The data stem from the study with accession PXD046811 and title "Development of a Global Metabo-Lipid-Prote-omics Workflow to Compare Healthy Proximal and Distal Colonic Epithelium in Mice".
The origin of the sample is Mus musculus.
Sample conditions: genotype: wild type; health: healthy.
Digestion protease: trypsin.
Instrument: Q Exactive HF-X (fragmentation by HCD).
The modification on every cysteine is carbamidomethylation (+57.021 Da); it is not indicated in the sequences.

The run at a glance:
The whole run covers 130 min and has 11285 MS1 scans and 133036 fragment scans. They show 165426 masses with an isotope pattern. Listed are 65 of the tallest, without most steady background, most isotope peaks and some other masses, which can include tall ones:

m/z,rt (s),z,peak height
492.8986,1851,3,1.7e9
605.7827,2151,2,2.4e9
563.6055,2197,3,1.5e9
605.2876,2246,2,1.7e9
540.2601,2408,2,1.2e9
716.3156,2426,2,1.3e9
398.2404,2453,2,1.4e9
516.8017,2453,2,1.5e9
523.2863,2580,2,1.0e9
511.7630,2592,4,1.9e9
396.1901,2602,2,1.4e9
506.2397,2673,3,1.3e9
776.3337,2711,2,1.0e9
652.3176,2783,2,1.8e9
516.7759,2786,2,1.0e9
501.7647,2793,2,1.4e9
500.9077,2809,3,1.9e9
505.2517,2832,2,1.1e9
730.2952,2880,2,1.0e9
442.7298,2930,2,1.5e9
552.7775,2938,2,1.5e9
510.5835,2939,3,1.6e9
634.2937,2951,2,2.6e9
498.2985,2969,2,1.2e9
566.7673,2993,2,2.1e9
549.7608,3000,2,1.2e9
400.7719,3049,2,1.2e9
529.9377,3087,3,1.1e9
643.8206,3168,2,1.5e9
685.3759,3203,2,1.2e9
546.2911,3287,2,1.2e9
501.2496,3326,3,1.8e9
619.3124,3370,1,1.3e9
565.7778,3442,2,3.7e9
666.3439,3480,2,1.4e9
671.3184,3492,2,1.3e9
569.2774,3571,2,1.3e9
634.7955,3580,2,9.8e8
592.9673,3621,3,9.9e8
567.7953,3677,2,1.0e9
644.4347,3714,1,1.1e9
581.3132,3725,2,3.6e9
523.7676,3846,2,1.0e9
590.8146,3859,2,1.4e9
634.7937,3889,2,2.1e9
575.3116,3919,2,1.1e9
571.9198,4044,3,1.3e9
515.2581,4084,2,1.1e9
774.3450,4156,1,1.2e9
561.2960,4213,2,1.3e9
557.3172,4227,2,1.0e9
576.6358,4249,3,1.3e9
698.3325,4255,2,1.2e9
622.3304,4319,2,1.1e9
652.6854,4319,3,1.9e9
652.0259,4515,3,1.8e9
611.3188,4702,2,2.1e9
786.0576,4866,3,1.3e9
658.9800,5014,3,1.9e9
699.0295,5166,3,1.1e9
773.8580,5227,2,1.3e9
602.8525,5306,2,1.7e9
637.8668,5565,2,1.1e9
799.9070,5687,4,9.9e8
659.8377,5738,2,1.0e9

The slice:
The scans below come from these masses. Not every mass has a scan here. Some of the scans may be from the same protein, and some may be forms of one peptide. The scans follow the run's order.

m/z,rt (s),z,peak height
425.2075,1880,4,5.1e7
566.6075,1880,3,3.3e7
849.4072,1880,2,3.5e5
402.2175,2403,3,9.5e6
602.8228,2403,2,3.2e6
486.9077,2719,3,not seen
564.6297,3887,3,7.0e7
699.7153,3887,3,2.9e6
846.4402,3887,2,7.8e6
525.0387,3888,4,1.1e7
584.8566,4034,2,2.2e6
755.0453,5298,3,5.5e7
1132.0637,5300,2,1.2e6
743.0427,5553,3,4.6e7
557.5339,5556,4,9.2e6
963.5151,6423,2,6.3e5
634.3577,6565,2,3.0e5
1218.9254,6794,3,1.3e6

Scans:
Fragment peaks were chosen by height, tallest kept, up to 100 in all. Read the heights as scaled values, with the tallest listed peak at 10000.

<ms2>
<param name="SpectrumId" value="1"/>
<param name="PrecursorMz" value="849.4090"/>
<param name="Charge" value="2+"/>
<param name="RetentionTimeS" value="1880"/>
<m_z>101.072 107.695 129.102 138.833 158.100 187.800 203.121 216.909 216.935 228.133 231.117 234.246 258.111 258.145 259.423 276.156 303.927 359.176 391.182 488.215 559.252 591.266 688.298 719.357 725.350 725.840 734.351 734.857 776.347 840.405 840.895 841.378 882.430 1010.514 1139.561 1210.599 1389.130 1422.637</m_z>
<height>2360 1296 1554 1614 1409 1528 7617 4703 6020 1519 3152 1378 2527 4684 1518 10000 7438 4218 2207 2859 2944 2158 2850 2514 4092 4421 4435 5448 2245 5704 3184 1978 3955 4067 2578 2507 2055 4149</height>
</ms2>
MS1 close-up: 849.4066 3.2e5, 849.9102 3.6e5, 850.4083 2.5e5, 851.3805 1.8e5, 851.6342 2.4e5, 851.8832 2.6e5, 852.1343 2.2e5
Peptide call: MVQEAEKYKAEDEK
Match probability: 99%
Source protein: Heat shock cognate 71 kDa protein (Hspa8, P63017)
Explained peaks:
  276.156 y2
  391.182 y3
  591.266 y5
  719.357 y6
  882.430 y7
  1010.514 y8
  1139.561 y9
  1210.599 y10
  734.351 y12²⁺
  231.117 b2
  359.176 b3
  488.215 b4
  559.252 b5
  688.298 b6
  1422.637 b12
  776.347 b13²⁺
  129.102 y1-H2O
  258.145 y2-H2O
  725.350 y12-H2O²⁺
  725.840 y12-NH3²⁺
  203.121 a2
  840.405 p-H2O²⁺
  840.895 p-NH3²⁺
  228.133 int VQ
  258.111 int QE
  101.072 imm Q
  734.857 y12²⁺ iso1

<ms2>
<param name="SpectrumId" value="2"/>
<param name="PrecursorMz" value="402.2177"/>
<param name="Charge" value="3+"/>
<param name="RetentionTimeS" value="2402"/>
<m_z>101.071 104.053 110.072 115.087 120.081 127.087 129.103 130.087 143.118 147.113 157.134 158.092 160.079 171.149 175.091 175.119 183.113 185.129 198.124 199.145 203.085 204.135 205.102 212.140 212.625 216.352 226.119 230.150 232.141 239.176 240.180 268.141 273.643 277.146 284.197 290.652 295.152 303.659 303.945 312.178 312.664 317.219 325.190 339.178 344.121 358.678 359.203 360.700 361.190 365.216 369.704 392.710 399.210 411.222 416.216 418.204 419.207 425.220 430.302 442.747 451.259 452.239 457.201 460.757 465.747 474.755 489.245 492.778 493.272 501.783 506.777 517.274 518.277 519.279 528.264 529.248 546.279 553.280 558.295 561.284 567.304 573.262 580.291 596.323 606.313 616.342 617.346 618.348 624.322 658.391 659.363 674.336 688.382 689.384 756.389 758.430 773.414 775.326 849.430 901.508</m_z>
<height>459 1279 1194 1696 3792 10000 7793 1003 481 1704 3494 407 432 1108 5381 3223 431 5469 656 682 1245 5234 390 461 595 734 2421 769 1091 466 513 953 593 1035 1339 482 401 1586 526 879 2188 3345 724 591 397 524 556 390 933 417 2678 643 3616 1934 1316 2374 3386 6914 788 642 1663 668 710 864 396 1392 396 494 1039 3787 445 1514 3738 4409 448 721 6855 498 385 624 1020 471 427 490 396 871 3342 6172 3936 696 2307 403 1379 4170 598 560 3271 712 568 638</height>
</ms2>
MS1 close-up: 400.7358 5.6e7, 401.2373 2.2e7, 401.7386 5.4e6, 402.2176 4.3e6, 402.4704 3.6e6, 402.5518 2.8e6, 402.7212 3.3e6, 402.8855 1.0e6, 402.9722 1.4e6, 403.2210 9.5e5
Peptide call: AMTKDNNLLGK
Match probability: 99%
Source protein: Heat shock cognate 71 kDa protein (Hspa8, P63017) (or a close relative)
Explained peaks:
  147.113 y1
  204.135 y2
  317.219 y3
  430.302 y4
  658.391 y6
  773.414 y7
  901.508 y8
  451.259 y8²⁺
  501.783 y9²⁺
  567.304 y10²⁺
  203.085 b2
  129.103 y1-H2O
  130.087 y1-NH3
  756.389 y7-NH3
  442.747 y8-NH3²⁺
  492.778 y9-H2O²⁺
  493.272 y9-NH3²⁺
  558.295 y10-H2O²⁺
  529.248 b5-H2O
  175.091 a2
  284.197 int LLG
  344.121 int DNN
  361.190 int MTK
  104.053 imm M

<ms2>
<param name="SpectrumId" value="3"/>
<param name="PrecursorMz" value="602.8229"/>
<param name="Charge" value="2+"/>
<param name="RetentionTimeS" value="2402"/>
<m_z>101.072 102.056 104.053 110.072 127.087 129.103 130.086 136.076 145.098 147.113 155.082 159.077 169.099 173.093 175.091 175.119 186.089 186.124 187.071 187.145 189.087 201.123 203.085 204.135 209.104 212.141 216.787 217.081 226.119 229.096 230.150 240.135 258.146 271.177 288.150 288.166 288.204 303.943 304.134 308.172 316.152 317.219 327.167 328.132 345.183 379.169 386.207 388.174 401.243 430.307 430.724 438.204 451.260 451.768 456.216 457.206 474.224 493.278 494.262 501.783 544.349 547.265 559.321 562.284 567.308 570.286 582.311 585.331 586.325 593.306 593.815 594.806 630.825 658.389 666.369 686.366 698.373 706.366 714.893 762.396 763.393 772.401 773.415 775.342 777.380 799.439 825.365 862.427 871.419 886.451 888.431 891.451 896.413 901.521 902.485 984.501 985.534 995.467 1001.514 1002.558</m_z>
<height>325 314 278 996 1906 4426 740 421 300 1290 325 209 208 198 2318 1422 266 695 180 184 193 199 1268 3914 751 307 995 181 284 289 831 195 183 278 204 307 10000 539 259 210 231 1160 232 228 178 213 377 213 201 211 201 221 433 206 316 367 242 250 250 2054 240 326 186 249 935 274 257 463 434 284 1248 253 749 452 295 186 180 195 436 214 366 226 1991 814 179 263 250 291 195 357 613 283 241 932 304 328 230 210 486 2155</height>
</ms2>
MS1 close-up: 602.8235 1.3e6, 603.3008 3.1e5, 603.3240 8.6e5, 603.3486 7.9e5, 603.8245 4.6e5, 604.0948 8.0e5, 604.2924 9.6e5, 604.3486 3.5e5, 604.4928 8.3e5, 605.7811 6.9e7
Same neutral mass as scan 2, in a different charge state and at about the same time. Shared peaks include that scan's y3, y4, y6, y7, y8, y8²⁺, y9²⁺ and y10²⁺.
Peptide call: AMTKDNNLLGK
Match probability: 99%
Source protein: Heat shock cognate 71 kDa protein (Hspa8, P63017) (or a close relative)
Explained peaks:
  147.113 y1
  204.135 y2
  317.219 y3
  430.307 y4
  544.349 y5
  658.389 y6
  773.415 y7
  901.521 y8
  451.260 y8²⁺
  1002.558 y9
  501.783 y9²⁺
  567.308 y10²⁺
  203.085 b2
  304.134 b3
  775.342 b7
  388.174 b7²⁺
  888.431 b8
  1001.514 b9
  129.103 y1-H2O
  130.086 y1-NH3
  186.124 y2-H2O
  985.534 y9-NH3
  493.278 y9-NH3²⁺
  379.169 b7-H2O²⁺
  175.091 a2
  593.815 p-H2O²⁺
  457.206 int DNNL
  104.053 imm M

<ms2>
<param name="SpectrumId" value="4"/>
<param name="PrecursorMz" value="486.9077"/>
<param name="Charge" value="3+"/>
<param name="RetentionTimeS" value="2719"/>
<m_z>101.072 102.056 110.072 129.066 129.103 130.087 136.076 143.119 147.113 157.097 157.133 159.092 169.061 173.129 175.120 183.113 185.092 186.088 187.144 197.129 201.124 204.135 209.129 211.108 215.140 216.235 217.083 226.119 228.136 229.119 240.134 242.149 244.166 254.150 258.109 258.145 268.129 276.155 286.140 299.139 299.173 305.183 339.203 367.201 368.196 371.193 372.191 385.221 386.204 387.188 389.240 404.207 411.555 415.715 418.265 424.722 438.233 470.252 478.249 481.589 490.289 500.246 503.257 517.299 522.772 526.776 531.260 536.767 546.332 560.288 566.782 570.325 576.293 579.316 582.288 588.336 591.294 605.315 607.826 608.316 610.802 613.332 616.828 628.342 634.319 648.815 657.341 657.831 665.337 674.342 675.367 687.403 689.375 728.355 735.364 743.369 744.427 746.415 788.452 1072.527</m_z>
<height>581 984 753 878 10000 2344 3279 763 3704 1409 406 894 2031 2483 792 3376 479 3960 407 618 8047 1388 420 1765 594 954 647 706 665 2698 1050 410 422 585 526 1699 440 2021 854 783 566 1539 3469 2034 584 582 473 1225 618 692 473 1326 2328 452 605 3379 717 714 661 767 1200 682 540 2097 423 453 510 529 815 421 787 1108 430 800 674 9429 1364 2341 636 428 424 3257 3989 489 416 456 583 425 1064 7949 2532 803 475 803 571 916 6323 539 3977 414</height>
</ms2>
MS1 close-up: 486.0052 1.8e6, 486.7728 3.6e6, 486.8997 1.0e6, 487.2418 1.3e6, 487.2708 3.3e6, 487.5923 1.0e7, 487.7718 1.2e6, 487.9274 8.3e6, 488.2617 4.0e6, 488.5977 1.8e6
Peptide call: QLGPEGACQQLEK with an M+1 precursor
Match probability: 90%
Source protein: TP53-binding protein 1 (Tp53bp1, P70399)
Explained peaks:
  147.113 y1
  276.155 y2
  389.240 y3
  517.299 y4
  387.188 y10³⁺
  242.149 b2
  299.173 b3
  582.288 b6
  129.103 y1-H2O
  130.087 y1-NH3
  258.145 y2-H2O
  101.072 a1
  102.056 imm E

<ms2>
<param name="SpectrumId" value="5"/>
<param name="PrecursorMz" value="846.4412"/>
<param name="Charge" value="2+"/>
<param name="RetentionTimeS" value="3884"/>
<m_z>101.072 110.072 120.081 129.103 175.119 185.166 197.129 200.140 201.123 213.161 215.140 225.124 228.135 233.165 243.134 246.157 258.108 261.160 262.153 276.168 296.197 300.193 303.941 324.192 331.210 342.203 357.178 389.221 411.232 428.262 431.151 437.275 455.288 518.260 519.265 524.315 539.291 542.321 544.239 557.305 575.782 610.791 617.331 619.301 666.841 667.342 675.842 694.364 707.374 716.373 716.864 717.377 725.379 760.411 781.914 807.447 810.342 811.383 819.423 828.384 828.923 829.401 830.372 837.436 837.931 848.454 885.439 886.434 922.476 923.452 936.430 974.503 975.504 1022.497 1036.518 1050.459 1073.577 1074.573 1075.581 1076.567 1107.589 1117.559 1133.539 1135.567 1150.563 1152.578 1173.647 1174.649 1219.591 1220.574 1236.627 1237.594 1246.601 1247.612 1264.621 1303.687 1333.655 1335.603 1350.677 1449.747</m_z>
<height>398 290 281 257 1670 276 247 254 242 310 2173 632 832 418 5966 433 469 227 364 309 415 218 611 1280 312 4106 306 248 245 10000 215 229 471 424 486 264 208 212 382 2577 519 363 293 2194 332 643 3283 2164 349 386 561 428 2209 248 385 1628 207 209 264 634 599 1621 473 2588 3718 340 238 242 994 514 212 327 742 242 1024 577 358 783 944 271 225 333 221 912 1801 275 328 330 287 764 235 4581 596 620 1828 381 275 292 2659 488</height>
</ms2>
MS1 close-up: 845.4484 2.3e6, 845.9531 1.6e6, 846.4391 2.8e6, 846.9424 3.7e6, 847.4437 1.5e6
Peptide call: ELVLSNNDLHEPGVR
Match probability: 99%
Source protein: Ribonuclease inhibitor (Rnh1, Q91VI7)
Explained peaks:
  175.119 y1
  331.210 y3
  428.262 y4
  557.305 y5
  694.364 y6
  807.447 y7
  922.476 y8
  1036.518 y9
  1150.563 y10
  575.782 y10²⁺
  1237.594 y11
  619.301 y11²⁺
  1350.677 y12
  675.842 y12²⁺
  1449.747 y13
  725.379 y13²⁺
  781.914 y14²⁺
  243.134 b2
  342.203 b3
  455.288 b4
  542.321 b5
  885.439 b8
  1135.567 b10
  1264.621 b11
  411.232 y4-NH3
  539.291 y5-H2O
  1133.539 y10-NH3
  1219.591 y11-H2O
  1220.574 y11-NH3
  610.791 y11-NH3²⁺
  1333.655 y12-NH3
  666.841 y12-H2O²⁺
  716.373 y13-H2O²⁺
  716.864 y13-NH3²⁺
  225.124 b2-H2O
  324.192 b3-H2O
  437.275 b4-H2O
  1117.559 b10-H2O
  1246.601 b11-H2O
  215.140 a2
  1236.627 a11
  837.436 p-H2O²⁺
  837.931 p-NH3²⁺
  185.166 int LV-CO
  201.123 int LS
  213.161 int LV
  300.193 int VLS
  431.151 int SNND
  110.072 imm H
  1247.612 b11-H2O iso1

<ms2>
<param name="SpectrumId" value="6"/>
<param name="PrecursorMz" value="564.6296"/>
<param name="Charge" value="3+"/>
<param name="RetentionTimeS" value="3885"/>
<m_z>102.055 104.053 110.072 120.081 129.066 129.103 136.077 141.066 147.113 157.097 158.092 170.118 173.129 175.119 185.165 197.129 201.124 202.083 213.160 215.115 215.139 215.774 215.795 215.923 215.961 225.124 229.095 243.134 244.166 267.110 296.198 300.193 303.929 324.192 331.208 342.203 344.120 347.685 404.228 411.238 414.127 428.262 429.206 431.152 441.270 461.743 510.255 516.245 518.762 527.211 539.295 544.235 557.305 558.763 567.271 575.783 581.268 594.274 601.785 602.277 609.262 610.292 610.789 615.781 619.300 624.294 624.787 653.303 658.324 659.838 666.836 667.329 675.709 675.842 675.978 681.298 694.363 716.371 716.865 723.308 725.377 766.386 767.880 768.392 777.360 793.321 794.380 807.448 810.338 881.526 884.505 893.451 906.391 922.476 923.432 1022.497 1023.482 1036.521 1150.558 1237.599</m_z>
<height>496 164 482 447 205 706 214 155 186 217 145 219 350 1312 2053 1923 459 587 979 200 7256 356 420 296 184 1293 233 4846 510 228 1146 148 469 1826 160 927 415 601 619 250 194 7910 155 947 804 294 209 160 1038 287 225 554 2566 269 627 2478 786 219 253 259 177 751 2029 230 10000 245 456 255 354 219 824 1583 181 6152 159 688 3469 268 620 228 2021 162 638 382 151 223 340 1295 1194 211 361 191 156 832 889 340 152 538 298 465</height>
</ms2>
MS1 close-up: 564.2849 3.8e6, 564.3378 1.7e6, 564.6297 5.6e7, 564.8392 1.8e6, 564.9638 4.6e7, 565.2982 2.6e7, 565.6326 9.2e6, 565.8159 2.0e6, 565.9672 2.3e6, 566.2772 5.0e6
Same neutral mass as scan 5, in a different charge state and at about the same time. Shared peaks include that scan's y8, y9, y10, y10²⁺, y11, y11²⁺, y12²⁺ and y13²⁺.
Peptide call: ELVLSNNDLHEPGVR
Match probability: 99%
Source protein: Ribonuclease inhibitor (Rnh1, Q91VI7)
Explained peaks:
  175.119 y1
  331.208 y3
  428.262 y4
  557.305 y5
  694.363 y6
  347.685 y6²⁺
  807.448 y7
  404.228 y7²⁺
  922.476 y8
  461.743 y8²⁺
  1036.521 y9
  518.762 y9²⁺
  1150.558 y10
  575.783 y10²⁺
  1237.599 y11
  619.300 y11²⁺
  675.842 y12²⁺
  725.377 y13²⁺
  243.134 b2
  342.203 b3
  158.092 y1-NH3
  411.238 y4-NH3
  539.295 y5-H2O
  567.271 y10-NH3²⁺
  610.292 y11-H2O²⁺
  610.789 y11-NH3²⁺
  666.836 y12-H2O²⁺
  667.329 y12-NH3²⁺
  716.371 y13-H2O²⁺
  716.865 y13-NH3²⁺
  225.124 b2-H2O
  324.192 b3-H2O
  624.294 b11-NH3²⁺
  102.055 a1
  215.139 a2
  129.103 int GV-CO
  157.097 int GV
  173.129 int LS-CO
  185.165 int LV-CO
  201.124 int LS
  202.083 int SN
  213.160 int LV
  229.095 int NN
  267.110 int HE
  300.193 int VLS
  344.120 int NND
  431.152 int SNND
  110.072 imm H

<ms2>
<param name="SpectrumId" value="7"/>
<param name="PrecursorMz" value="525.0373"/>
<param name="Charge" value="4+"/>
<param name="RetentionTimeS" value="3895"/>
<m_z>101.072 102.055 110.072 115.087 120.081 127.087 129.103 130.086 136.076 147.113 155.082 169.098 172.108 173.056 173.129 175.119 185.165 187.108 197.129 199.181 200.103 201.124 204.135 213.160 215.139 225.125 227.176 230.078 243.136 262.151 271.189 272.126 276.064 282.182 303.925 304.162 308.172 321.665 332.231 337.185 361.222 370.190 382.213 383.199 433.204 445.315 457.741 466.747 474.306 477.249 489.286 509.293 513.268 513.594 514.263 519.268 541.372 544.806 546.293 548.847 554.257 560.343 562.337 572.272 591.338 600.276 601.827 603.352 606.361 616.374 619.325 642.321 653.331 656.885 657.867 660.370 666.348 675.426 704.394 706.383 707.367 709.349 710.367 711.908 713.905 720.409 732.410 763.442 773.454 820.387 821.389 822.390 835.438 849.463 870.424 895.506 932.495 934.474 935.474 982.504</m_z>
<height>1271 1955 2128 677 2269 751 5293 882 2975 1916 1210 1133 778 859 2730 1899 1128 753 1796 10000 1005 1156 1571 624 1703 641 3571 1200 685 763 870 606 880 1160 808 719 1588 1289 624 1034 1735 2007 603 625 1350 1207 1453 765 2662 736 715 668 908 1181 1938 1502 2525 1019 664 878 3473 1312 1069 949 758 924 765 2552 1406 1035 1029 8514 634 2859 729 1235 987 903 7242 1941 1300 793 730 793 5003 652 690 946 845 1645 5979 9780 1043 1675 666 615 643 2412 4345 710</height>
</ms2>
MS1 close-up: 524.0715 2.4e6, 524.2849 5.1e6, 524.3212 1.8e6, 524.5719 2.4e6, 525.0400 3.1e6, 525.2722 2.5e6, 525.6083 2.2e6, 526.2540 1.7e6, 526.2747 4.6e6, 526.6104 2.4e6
Peptide call: QATVGDVNTDRPGLLDLKGK
Match probability: 99%
Source protein: Acyl-CoA-binding protein (Dbi, P31786)
Explained peaks:
  147.113 y1
  204.135 y2
  332.231 y3
  445.315 y4
  560.343 y5
  548.847 y10²⁺
  606.361 y11²⁺
  656.885 y12²⁺
  713.905 y13²⁺
  763.442 y14²⁺
  509.293 y14³⁺
  849.463 y16²⁺
  200.103 b2
  572.272 b6
  129.103 y1-H2O
  130.086 y1-NH3
  187.108 y2-NH3
  382.213 b4-H2O
  554.257 b6-H2O
  653.331 b7-H2O
  101.072 a1
  172.108 a2
Likely interfering peptide: ERLDQPMTEIVSR/3 at m/z 525.27, with y1 175.119, y2 262.151, y3 361.222, y4 474.306, b4 514.263, y5 603.352, b5 642.321, y6 704.394, y7 835.438, y8 932.495

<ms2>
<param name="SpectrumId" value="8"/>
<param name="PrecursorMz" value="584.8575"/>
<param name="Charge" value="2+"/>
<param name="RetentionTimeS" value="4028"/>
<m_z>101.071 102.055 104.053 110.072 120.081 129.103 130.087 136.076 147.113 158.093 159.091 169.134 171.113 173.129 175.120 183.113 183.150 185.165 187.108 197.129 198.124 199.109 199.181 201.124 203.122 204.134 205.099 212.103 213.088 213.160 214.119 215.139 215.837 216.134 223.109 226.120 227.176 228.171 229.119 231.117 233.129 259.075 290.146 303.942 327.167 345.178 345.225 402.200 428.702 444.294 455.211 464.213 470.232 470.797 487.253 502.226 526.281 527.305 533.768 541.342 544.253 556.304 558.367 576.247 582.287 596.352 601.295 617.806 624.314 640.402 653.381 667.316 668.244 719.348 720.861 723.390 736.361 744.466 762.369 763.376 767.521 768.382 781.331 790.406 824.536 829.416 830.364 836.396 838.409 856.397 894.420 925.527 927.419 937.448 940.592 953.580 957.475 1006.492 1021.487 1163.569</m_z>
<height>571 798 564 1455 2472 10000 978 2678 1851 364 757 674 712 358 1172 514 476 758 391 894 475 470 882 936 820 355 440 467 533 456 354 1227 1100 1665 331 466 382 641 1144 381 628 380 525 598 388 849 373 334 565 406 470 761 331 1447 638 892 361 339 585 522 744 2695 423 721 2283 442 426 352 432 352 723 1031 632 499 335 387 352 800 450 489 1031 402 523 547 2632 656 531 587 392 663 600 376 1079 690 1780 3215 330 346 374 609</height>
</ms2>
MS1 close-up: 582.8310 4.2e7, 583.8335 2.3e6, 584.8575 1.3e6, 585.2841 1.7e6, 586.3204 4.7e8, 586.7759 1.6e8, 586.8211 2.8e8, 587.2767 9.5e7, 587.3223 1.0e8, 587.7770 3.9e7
Peptide call: SKEGPLLVLGR
Match probability: 99%
Source protein: Peptidyl-glycine alpha-amidating monooxygenase (Pam, P97467)
Explained peaks:
  175.120 y1
  345.225 y3
  444.294 y4
  767.521 y7
  824.536 y8
  953.580 y9
  541.342 y10²⁺
  216.134 b2
  345.178 b3
  402.200 b4
  158.093 y1-NH3
  198.124 b2-H2O
  199.109 b2-NH3
  327.167 b3-H2O
  102.055 imm E

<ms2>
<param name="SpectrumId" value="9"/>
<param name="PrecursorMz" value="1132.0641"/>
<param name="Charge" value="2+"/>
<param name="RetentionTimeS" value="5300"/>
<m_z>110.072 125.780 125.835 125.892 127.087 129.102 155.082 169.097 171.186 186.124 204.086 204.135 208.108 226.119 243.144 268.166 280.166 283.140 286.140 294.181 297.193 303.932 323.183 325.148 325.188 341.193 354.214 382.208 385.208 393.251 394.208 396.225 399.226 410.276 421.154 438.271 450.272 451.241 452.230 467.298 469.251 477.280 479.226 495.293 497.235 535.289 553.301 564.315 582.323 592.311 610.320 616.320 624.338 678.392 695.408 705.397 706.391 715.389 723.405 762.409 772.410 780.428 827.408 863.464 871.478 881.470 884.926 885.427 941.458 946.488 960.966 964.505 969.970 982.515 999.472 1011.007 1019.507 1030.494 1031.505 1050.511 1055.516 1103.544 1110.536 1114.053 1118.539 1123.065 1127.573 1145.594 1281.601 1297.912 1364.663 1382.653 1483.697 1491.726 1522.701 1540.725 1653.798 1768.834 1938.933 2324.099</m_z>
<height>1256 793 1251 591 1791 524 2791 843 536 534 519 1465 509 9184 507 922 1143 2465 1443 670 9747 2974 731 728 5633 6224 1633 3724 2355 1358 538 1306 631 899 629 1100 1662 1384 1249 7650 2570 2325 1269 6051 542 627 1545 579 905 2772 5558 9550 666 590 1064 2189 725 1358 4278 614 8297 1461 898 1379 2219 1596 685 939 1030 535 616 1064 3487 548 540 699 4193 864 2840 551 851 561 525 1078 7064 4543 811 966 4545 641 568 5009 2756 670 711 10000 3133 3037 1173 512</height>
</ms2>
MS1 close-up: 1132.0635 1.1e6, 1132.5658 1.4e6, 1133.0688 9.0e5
Peptide call: GPAVGIDLGTTYSCVGVFQHGK
Match probability: 99%
Source protein: Heat shock cognate 71 kDa protein (Hspa8, P63017)
Explained peaks:
  204.135 y2
  341.193 y3
  469.251 y4
  616.320 y5
  715.389 y6
  772.410 y7
  871.478 y8
  1031.505 y9
  1118.539 y10
  1281.601 y11
  1382.653 y12
  1483.697 y13
  1540.725 y14
  1653.798 y15
  827.408 y15²⁺
  1768.834 y16
  884.926 y16²⁺
  941.458 y17²⁺
  1938.933 y18
  969.970 y18²⁺
  1019.507 y19²⁺
  1103.544 y21²⁺
  155.082 b2
  226.119 b3
  325.188 b4
  382.208 b5
  495.293 b6
  610.320 b7
  723.405 b8
  780.428 b9
  881.470 b10
  982.515 b11
  1145.594 b12
  1491.726 b15
  1030.494 b20²⁺
  129.102 y1-H2O
  186.124 y2-H2O
  323.183 y3-H2O
  451.241 y4-H2O
  452.230 y4-NH3
  1522.701 y14-H2O
  960.966 y18-H2O²⁺
  1011.007 y19-NH3²⁺
  208.108 b3-H2O
  477.280 b6-H2O
  592.311 b7-H2O
  705.397 b8-H2O
  762.409 b9-H2O
  863.464 b10-H2O
  964.505 b11-H2O
  1127.573 b12-H2O
  1050.511 b21-NH3²⁺
  127.087 a2
  297.193 a4
  354.214 a5
  467.298 a6
  582.323 a7
  695.408 a8
  1123.065 p-H2O²⁺
  169.097 int PA
  268.166 int PAV
  286.140 int GID
  385.208 int VGID
  399.226 int GIDL
  438.271 int PAVGI
  553.301 int PAVGID
  110.072 imm H
  885.427 y16²⁺ iso1

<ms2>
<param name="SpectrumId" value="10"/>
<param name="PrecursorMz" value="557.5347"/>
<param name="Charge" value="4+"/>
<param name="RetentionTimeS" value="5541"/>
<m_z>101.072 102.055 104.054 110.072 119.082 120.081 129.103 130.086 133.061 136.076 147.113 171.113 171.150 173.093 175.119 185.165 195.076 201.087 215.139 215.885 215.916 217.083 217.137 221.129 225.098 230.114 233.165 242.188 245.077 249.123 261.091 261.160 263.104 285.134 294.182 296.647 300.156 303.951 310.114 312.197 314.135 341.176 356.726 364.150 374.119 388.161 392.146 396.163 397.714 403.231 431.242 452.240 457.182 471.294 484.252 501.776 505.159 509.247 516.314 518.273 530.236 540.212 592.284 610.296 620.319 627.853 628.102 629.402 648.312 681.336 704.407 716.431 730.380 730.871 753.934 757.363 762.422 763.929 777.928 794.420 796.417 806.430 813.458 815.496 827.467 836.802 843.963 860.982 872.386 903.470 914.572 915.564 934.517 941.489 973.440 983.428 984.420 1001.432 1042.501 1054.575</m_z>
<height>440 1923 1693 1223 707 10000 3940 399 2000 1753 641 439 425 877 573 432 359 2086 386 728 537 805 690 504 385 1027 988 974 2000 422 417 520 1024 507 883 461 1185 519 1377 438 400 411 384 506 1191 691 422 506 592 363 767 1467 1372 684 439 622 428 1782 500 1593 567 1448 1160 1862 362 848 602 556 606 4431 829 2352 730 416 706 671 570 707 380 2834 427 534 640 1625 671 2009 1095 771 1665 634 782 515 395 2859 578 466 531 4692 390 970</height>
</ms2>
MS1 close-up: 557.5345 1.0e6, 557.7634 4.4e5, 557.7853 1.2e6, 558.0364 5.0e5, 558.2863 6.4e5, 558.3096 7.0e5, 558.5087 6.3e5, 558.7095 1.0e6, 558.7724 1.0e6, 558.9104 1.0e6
Peptide call: LKTQPTDEEMLFIYSHFK
Match probability: 99%
Source protein: Acyl-CoA-binding protein (Dbi, P31786)
Explained peaks:
  147.113 y1
  294.182 y2
  431.242 y3
  518.273 y4
  681.336 y5
  341.176 y5²⁺
  794.420 y6
  397.714 y6²⁺
  941.489 y7
  1054.575 y8
  242.188 b2
  471.294 b4
  1042.501 b9
  129.103 y1-H2O
  130.086 y1-NH3
  314.135 int PTD
  374.119 int DEE
  388.161 int YSH
  505.159 int DEEM
  101.072 imm Q
  102.055 imm E
  104.054 imm M
  110.072 imm H
  120.081 imm F
  136.076 imm Y

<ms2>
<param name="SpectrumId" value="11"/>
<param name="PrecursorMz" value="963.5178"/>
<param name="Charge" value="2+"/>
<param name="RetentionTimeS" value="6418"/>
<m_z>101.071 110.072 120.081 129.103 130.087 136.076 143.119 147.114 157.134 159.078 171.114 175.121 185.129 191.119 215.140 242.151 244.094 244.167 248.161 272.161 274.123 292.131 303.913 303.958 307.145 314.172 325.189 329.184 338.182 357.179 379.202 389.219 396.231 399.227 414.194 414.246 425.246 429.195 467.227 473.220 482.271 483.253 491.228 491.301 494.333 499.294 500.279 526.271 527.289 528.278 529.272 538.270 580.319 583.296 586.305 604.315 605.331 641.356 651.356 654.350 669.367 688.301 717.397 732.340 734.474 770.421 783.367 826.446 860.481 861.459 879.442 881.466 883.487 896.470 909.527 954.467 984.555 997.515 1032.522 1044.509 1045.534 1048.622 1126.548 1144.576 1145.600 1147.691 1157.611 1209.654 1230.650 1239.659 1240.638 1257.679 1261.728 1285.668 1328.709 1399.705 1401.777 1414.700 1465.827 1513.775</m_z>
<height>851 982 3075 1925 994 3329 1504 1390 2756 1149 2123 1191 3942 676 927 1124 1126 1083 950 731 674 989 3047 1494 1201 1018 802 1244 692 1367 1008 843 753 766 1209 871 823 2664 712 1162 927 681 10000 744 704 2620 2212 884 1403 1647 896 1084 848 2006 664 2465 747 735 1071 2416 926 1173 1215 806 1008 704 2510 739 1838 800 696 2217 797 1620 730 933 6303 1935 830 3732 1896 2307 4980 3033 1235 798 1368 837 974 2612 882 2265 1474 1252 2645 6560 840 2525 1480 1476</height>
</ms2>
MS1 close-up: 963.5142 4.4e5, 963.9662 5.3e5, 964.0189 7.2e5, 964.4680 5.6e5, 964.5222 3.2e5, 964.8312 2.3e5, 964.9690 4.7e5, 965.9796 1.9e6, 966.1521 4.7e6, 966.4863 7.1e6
Peptide call: LGN[Deamidated]AGIAALCPGLLLPSCK
Match probability: 98%
Source protein: Ribonuclease inhibitor (Rnh1, Q91VI7)
Explained peaks:
  147.114 y1
  307.145 y2
  491.228 y4
  604.315 y5
  717.397 y6
  984.555 y9
  1144.576 y10
  1257.679 y11
  1328.709 y12
  171.114 b2
  357.179 b4
  414.194 b5
  527.289 b6
  669.367 b8
  129.103 y1-H2O
  130.087 y1-NH3
  473.220 y4-H2O
  586.305 y5-H2O
  1239.659 y11-H2O
  1240.638 y11-NH3
  580.319 b7-H2O
  651.356 b8-H2O
  143.119 a2
  329.184 a4
  499.294 a6
  242.151 int AGI
  244.094 int GN[Deamidated]A
  494.333 int PGLLL

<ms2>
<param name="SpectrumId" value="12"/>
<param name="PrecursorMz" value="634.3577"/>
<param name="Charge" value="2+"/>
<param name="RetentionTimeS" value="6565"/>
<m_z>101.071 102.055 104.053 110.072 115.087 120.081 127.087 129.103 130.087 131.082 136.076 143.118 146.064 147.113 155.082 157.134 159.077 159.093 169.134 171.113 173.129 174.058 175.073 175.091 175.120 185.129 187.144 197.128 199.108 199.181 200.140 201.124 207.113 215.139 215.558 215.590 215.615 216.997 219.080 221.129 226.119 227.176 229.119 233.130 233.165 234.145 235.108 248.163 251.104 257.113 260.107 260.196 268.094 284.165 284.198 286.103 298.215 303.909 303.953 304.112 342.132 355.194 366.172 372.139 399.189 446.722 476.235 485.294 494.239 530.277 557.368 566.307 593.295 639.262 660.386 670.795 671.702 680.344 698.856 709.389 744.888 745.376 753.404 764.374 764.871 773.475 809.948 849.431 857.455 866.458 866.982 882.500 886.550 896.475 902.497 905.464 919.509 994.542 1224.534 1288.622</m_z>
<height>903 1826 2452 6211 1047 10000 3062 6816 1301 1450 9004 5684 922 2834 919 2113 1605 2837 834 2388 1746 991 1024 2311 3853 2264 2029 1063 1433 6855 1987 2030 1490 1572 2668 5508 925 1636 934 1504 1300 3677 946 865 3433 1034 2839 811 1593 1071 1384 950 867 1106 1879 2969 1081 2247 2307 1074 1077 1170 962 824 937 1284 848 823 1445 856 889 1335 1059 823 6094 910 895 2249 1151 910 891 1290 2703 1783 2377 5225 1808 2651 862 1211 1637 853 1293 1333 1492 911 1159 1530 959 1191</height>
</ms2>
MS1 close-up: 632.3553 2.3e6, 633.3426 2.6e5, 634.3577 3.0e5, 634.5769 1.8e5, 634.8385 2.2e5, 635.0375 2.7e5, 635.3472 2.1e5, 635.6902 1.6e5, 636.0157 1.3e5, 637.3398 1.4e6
Peptide call: none found

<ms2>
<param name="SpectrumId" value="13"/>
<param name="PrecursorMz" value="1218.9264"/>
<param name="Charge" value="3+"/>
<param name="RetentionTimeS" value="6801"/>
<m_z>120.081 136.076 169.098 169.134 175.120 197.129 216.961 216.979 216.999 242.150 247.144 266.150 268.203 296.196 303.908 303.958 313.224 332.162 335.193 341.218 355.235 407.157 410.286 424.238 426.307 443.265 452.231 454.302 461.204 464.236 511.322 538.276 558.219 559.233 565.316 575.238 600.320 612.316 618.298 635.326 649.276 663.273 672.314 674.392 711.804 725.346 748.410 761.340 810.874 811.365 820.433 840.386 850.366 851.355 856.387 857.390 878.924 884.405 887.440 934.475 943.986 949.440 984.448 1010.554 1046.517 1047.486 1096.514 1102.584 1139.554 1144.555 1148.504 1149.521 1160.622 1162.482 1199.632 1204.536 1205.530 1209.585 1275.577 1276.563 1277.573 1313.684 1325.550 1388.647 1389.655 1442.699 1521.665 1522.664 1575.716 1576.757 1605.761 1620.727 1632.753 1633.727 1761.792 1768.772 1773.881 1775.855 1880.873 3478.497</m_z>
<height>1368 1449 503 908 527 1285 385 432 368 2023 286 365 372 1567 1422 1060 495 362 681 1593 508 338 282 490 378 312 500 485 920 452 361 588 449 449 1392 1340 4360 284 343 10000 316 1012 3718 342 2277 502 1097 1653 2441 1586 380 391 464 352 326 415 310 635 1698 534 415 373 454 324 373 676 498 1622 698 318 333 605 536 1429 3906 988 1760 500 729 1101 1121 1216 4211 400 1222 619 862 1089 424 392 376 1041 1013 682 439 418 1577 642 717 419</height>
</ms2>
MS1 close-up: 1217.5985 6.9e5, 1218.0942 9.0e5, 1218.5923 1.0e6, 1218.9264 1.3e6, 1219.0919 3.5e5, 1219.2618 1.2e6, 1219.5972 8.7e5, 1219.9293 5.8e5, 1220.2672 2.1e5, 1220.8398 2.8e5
Peptide call: unidentified

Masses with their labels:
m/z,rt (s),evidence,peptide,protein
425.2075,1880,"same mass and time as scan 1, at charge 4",MVQEAEKYKAEDEK,Hspa8
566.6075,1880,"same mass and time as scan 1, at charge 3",MVQEAEKYKAEDEK,Hspa8
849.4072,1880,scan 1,MVQEAEKYKAEDEK,Hspa8
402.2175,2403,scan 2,AMTKDNNLLGK,Hspa8 (or a close relative)
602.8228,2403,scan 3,AMTKDNNLLGK,Hspa8 (or a close relative)
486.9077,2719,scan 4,QLGPEGACQQLEK with an M+1 precursor,Tp53bp1
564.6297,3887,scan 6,ELVLSNNDLHEPGVR,Rnh1
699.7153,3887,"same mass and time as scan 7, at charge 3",QATVGDVNTDRPGLLDLKGK,Dbi
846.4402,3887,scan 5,ELVLSNNDLHEPGVR,Rnh1
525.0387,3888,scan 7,QATVGDVNTDRPGLLDLKGK,Dbi
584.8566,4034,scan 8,SKEGPLLVLGR,Pam
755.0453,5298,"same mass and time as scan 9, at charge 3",GPAVGIDLGTTYSCVGVFQHGK,Hspa8
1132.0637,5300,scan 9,GPAVGIDLGTTYSCVGVFQHGK,Hspa8
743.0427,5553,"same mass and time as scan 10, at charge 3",LKTQPTDEEMLFIYSHFK,Dbi
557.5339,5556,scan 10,LKTQPTDEEMLFIYSHFK,Dbi
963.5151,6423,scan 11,LGN[Deamidated]AGIAALCPGLLLPSCK,Rnh1
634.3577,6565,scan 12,unknown,-
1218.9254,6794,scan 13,unknown,-

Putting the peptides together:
- Scans 1, 2, 3 and 9: 3 peptides of Heat shock cognate 71 kDa protein (Hspa8, P63017). These scans cover residues 4-25, 448-458 and 518-531 of its 646 residues. 1 of the peptides could also come from a close relative.
- Scans 5, 6 and 11: 2 peptides of Ribonuclease inhibitor (Rnh1, Q91VI7). These scans cover residues 169-183 and 234-252 of its 456 residues.
- Scans 7 and 10: 2 peptides of Acyl-CoA-binding protein (Dbi, P31786). These scans cover residues 16-53 of its 87 residues.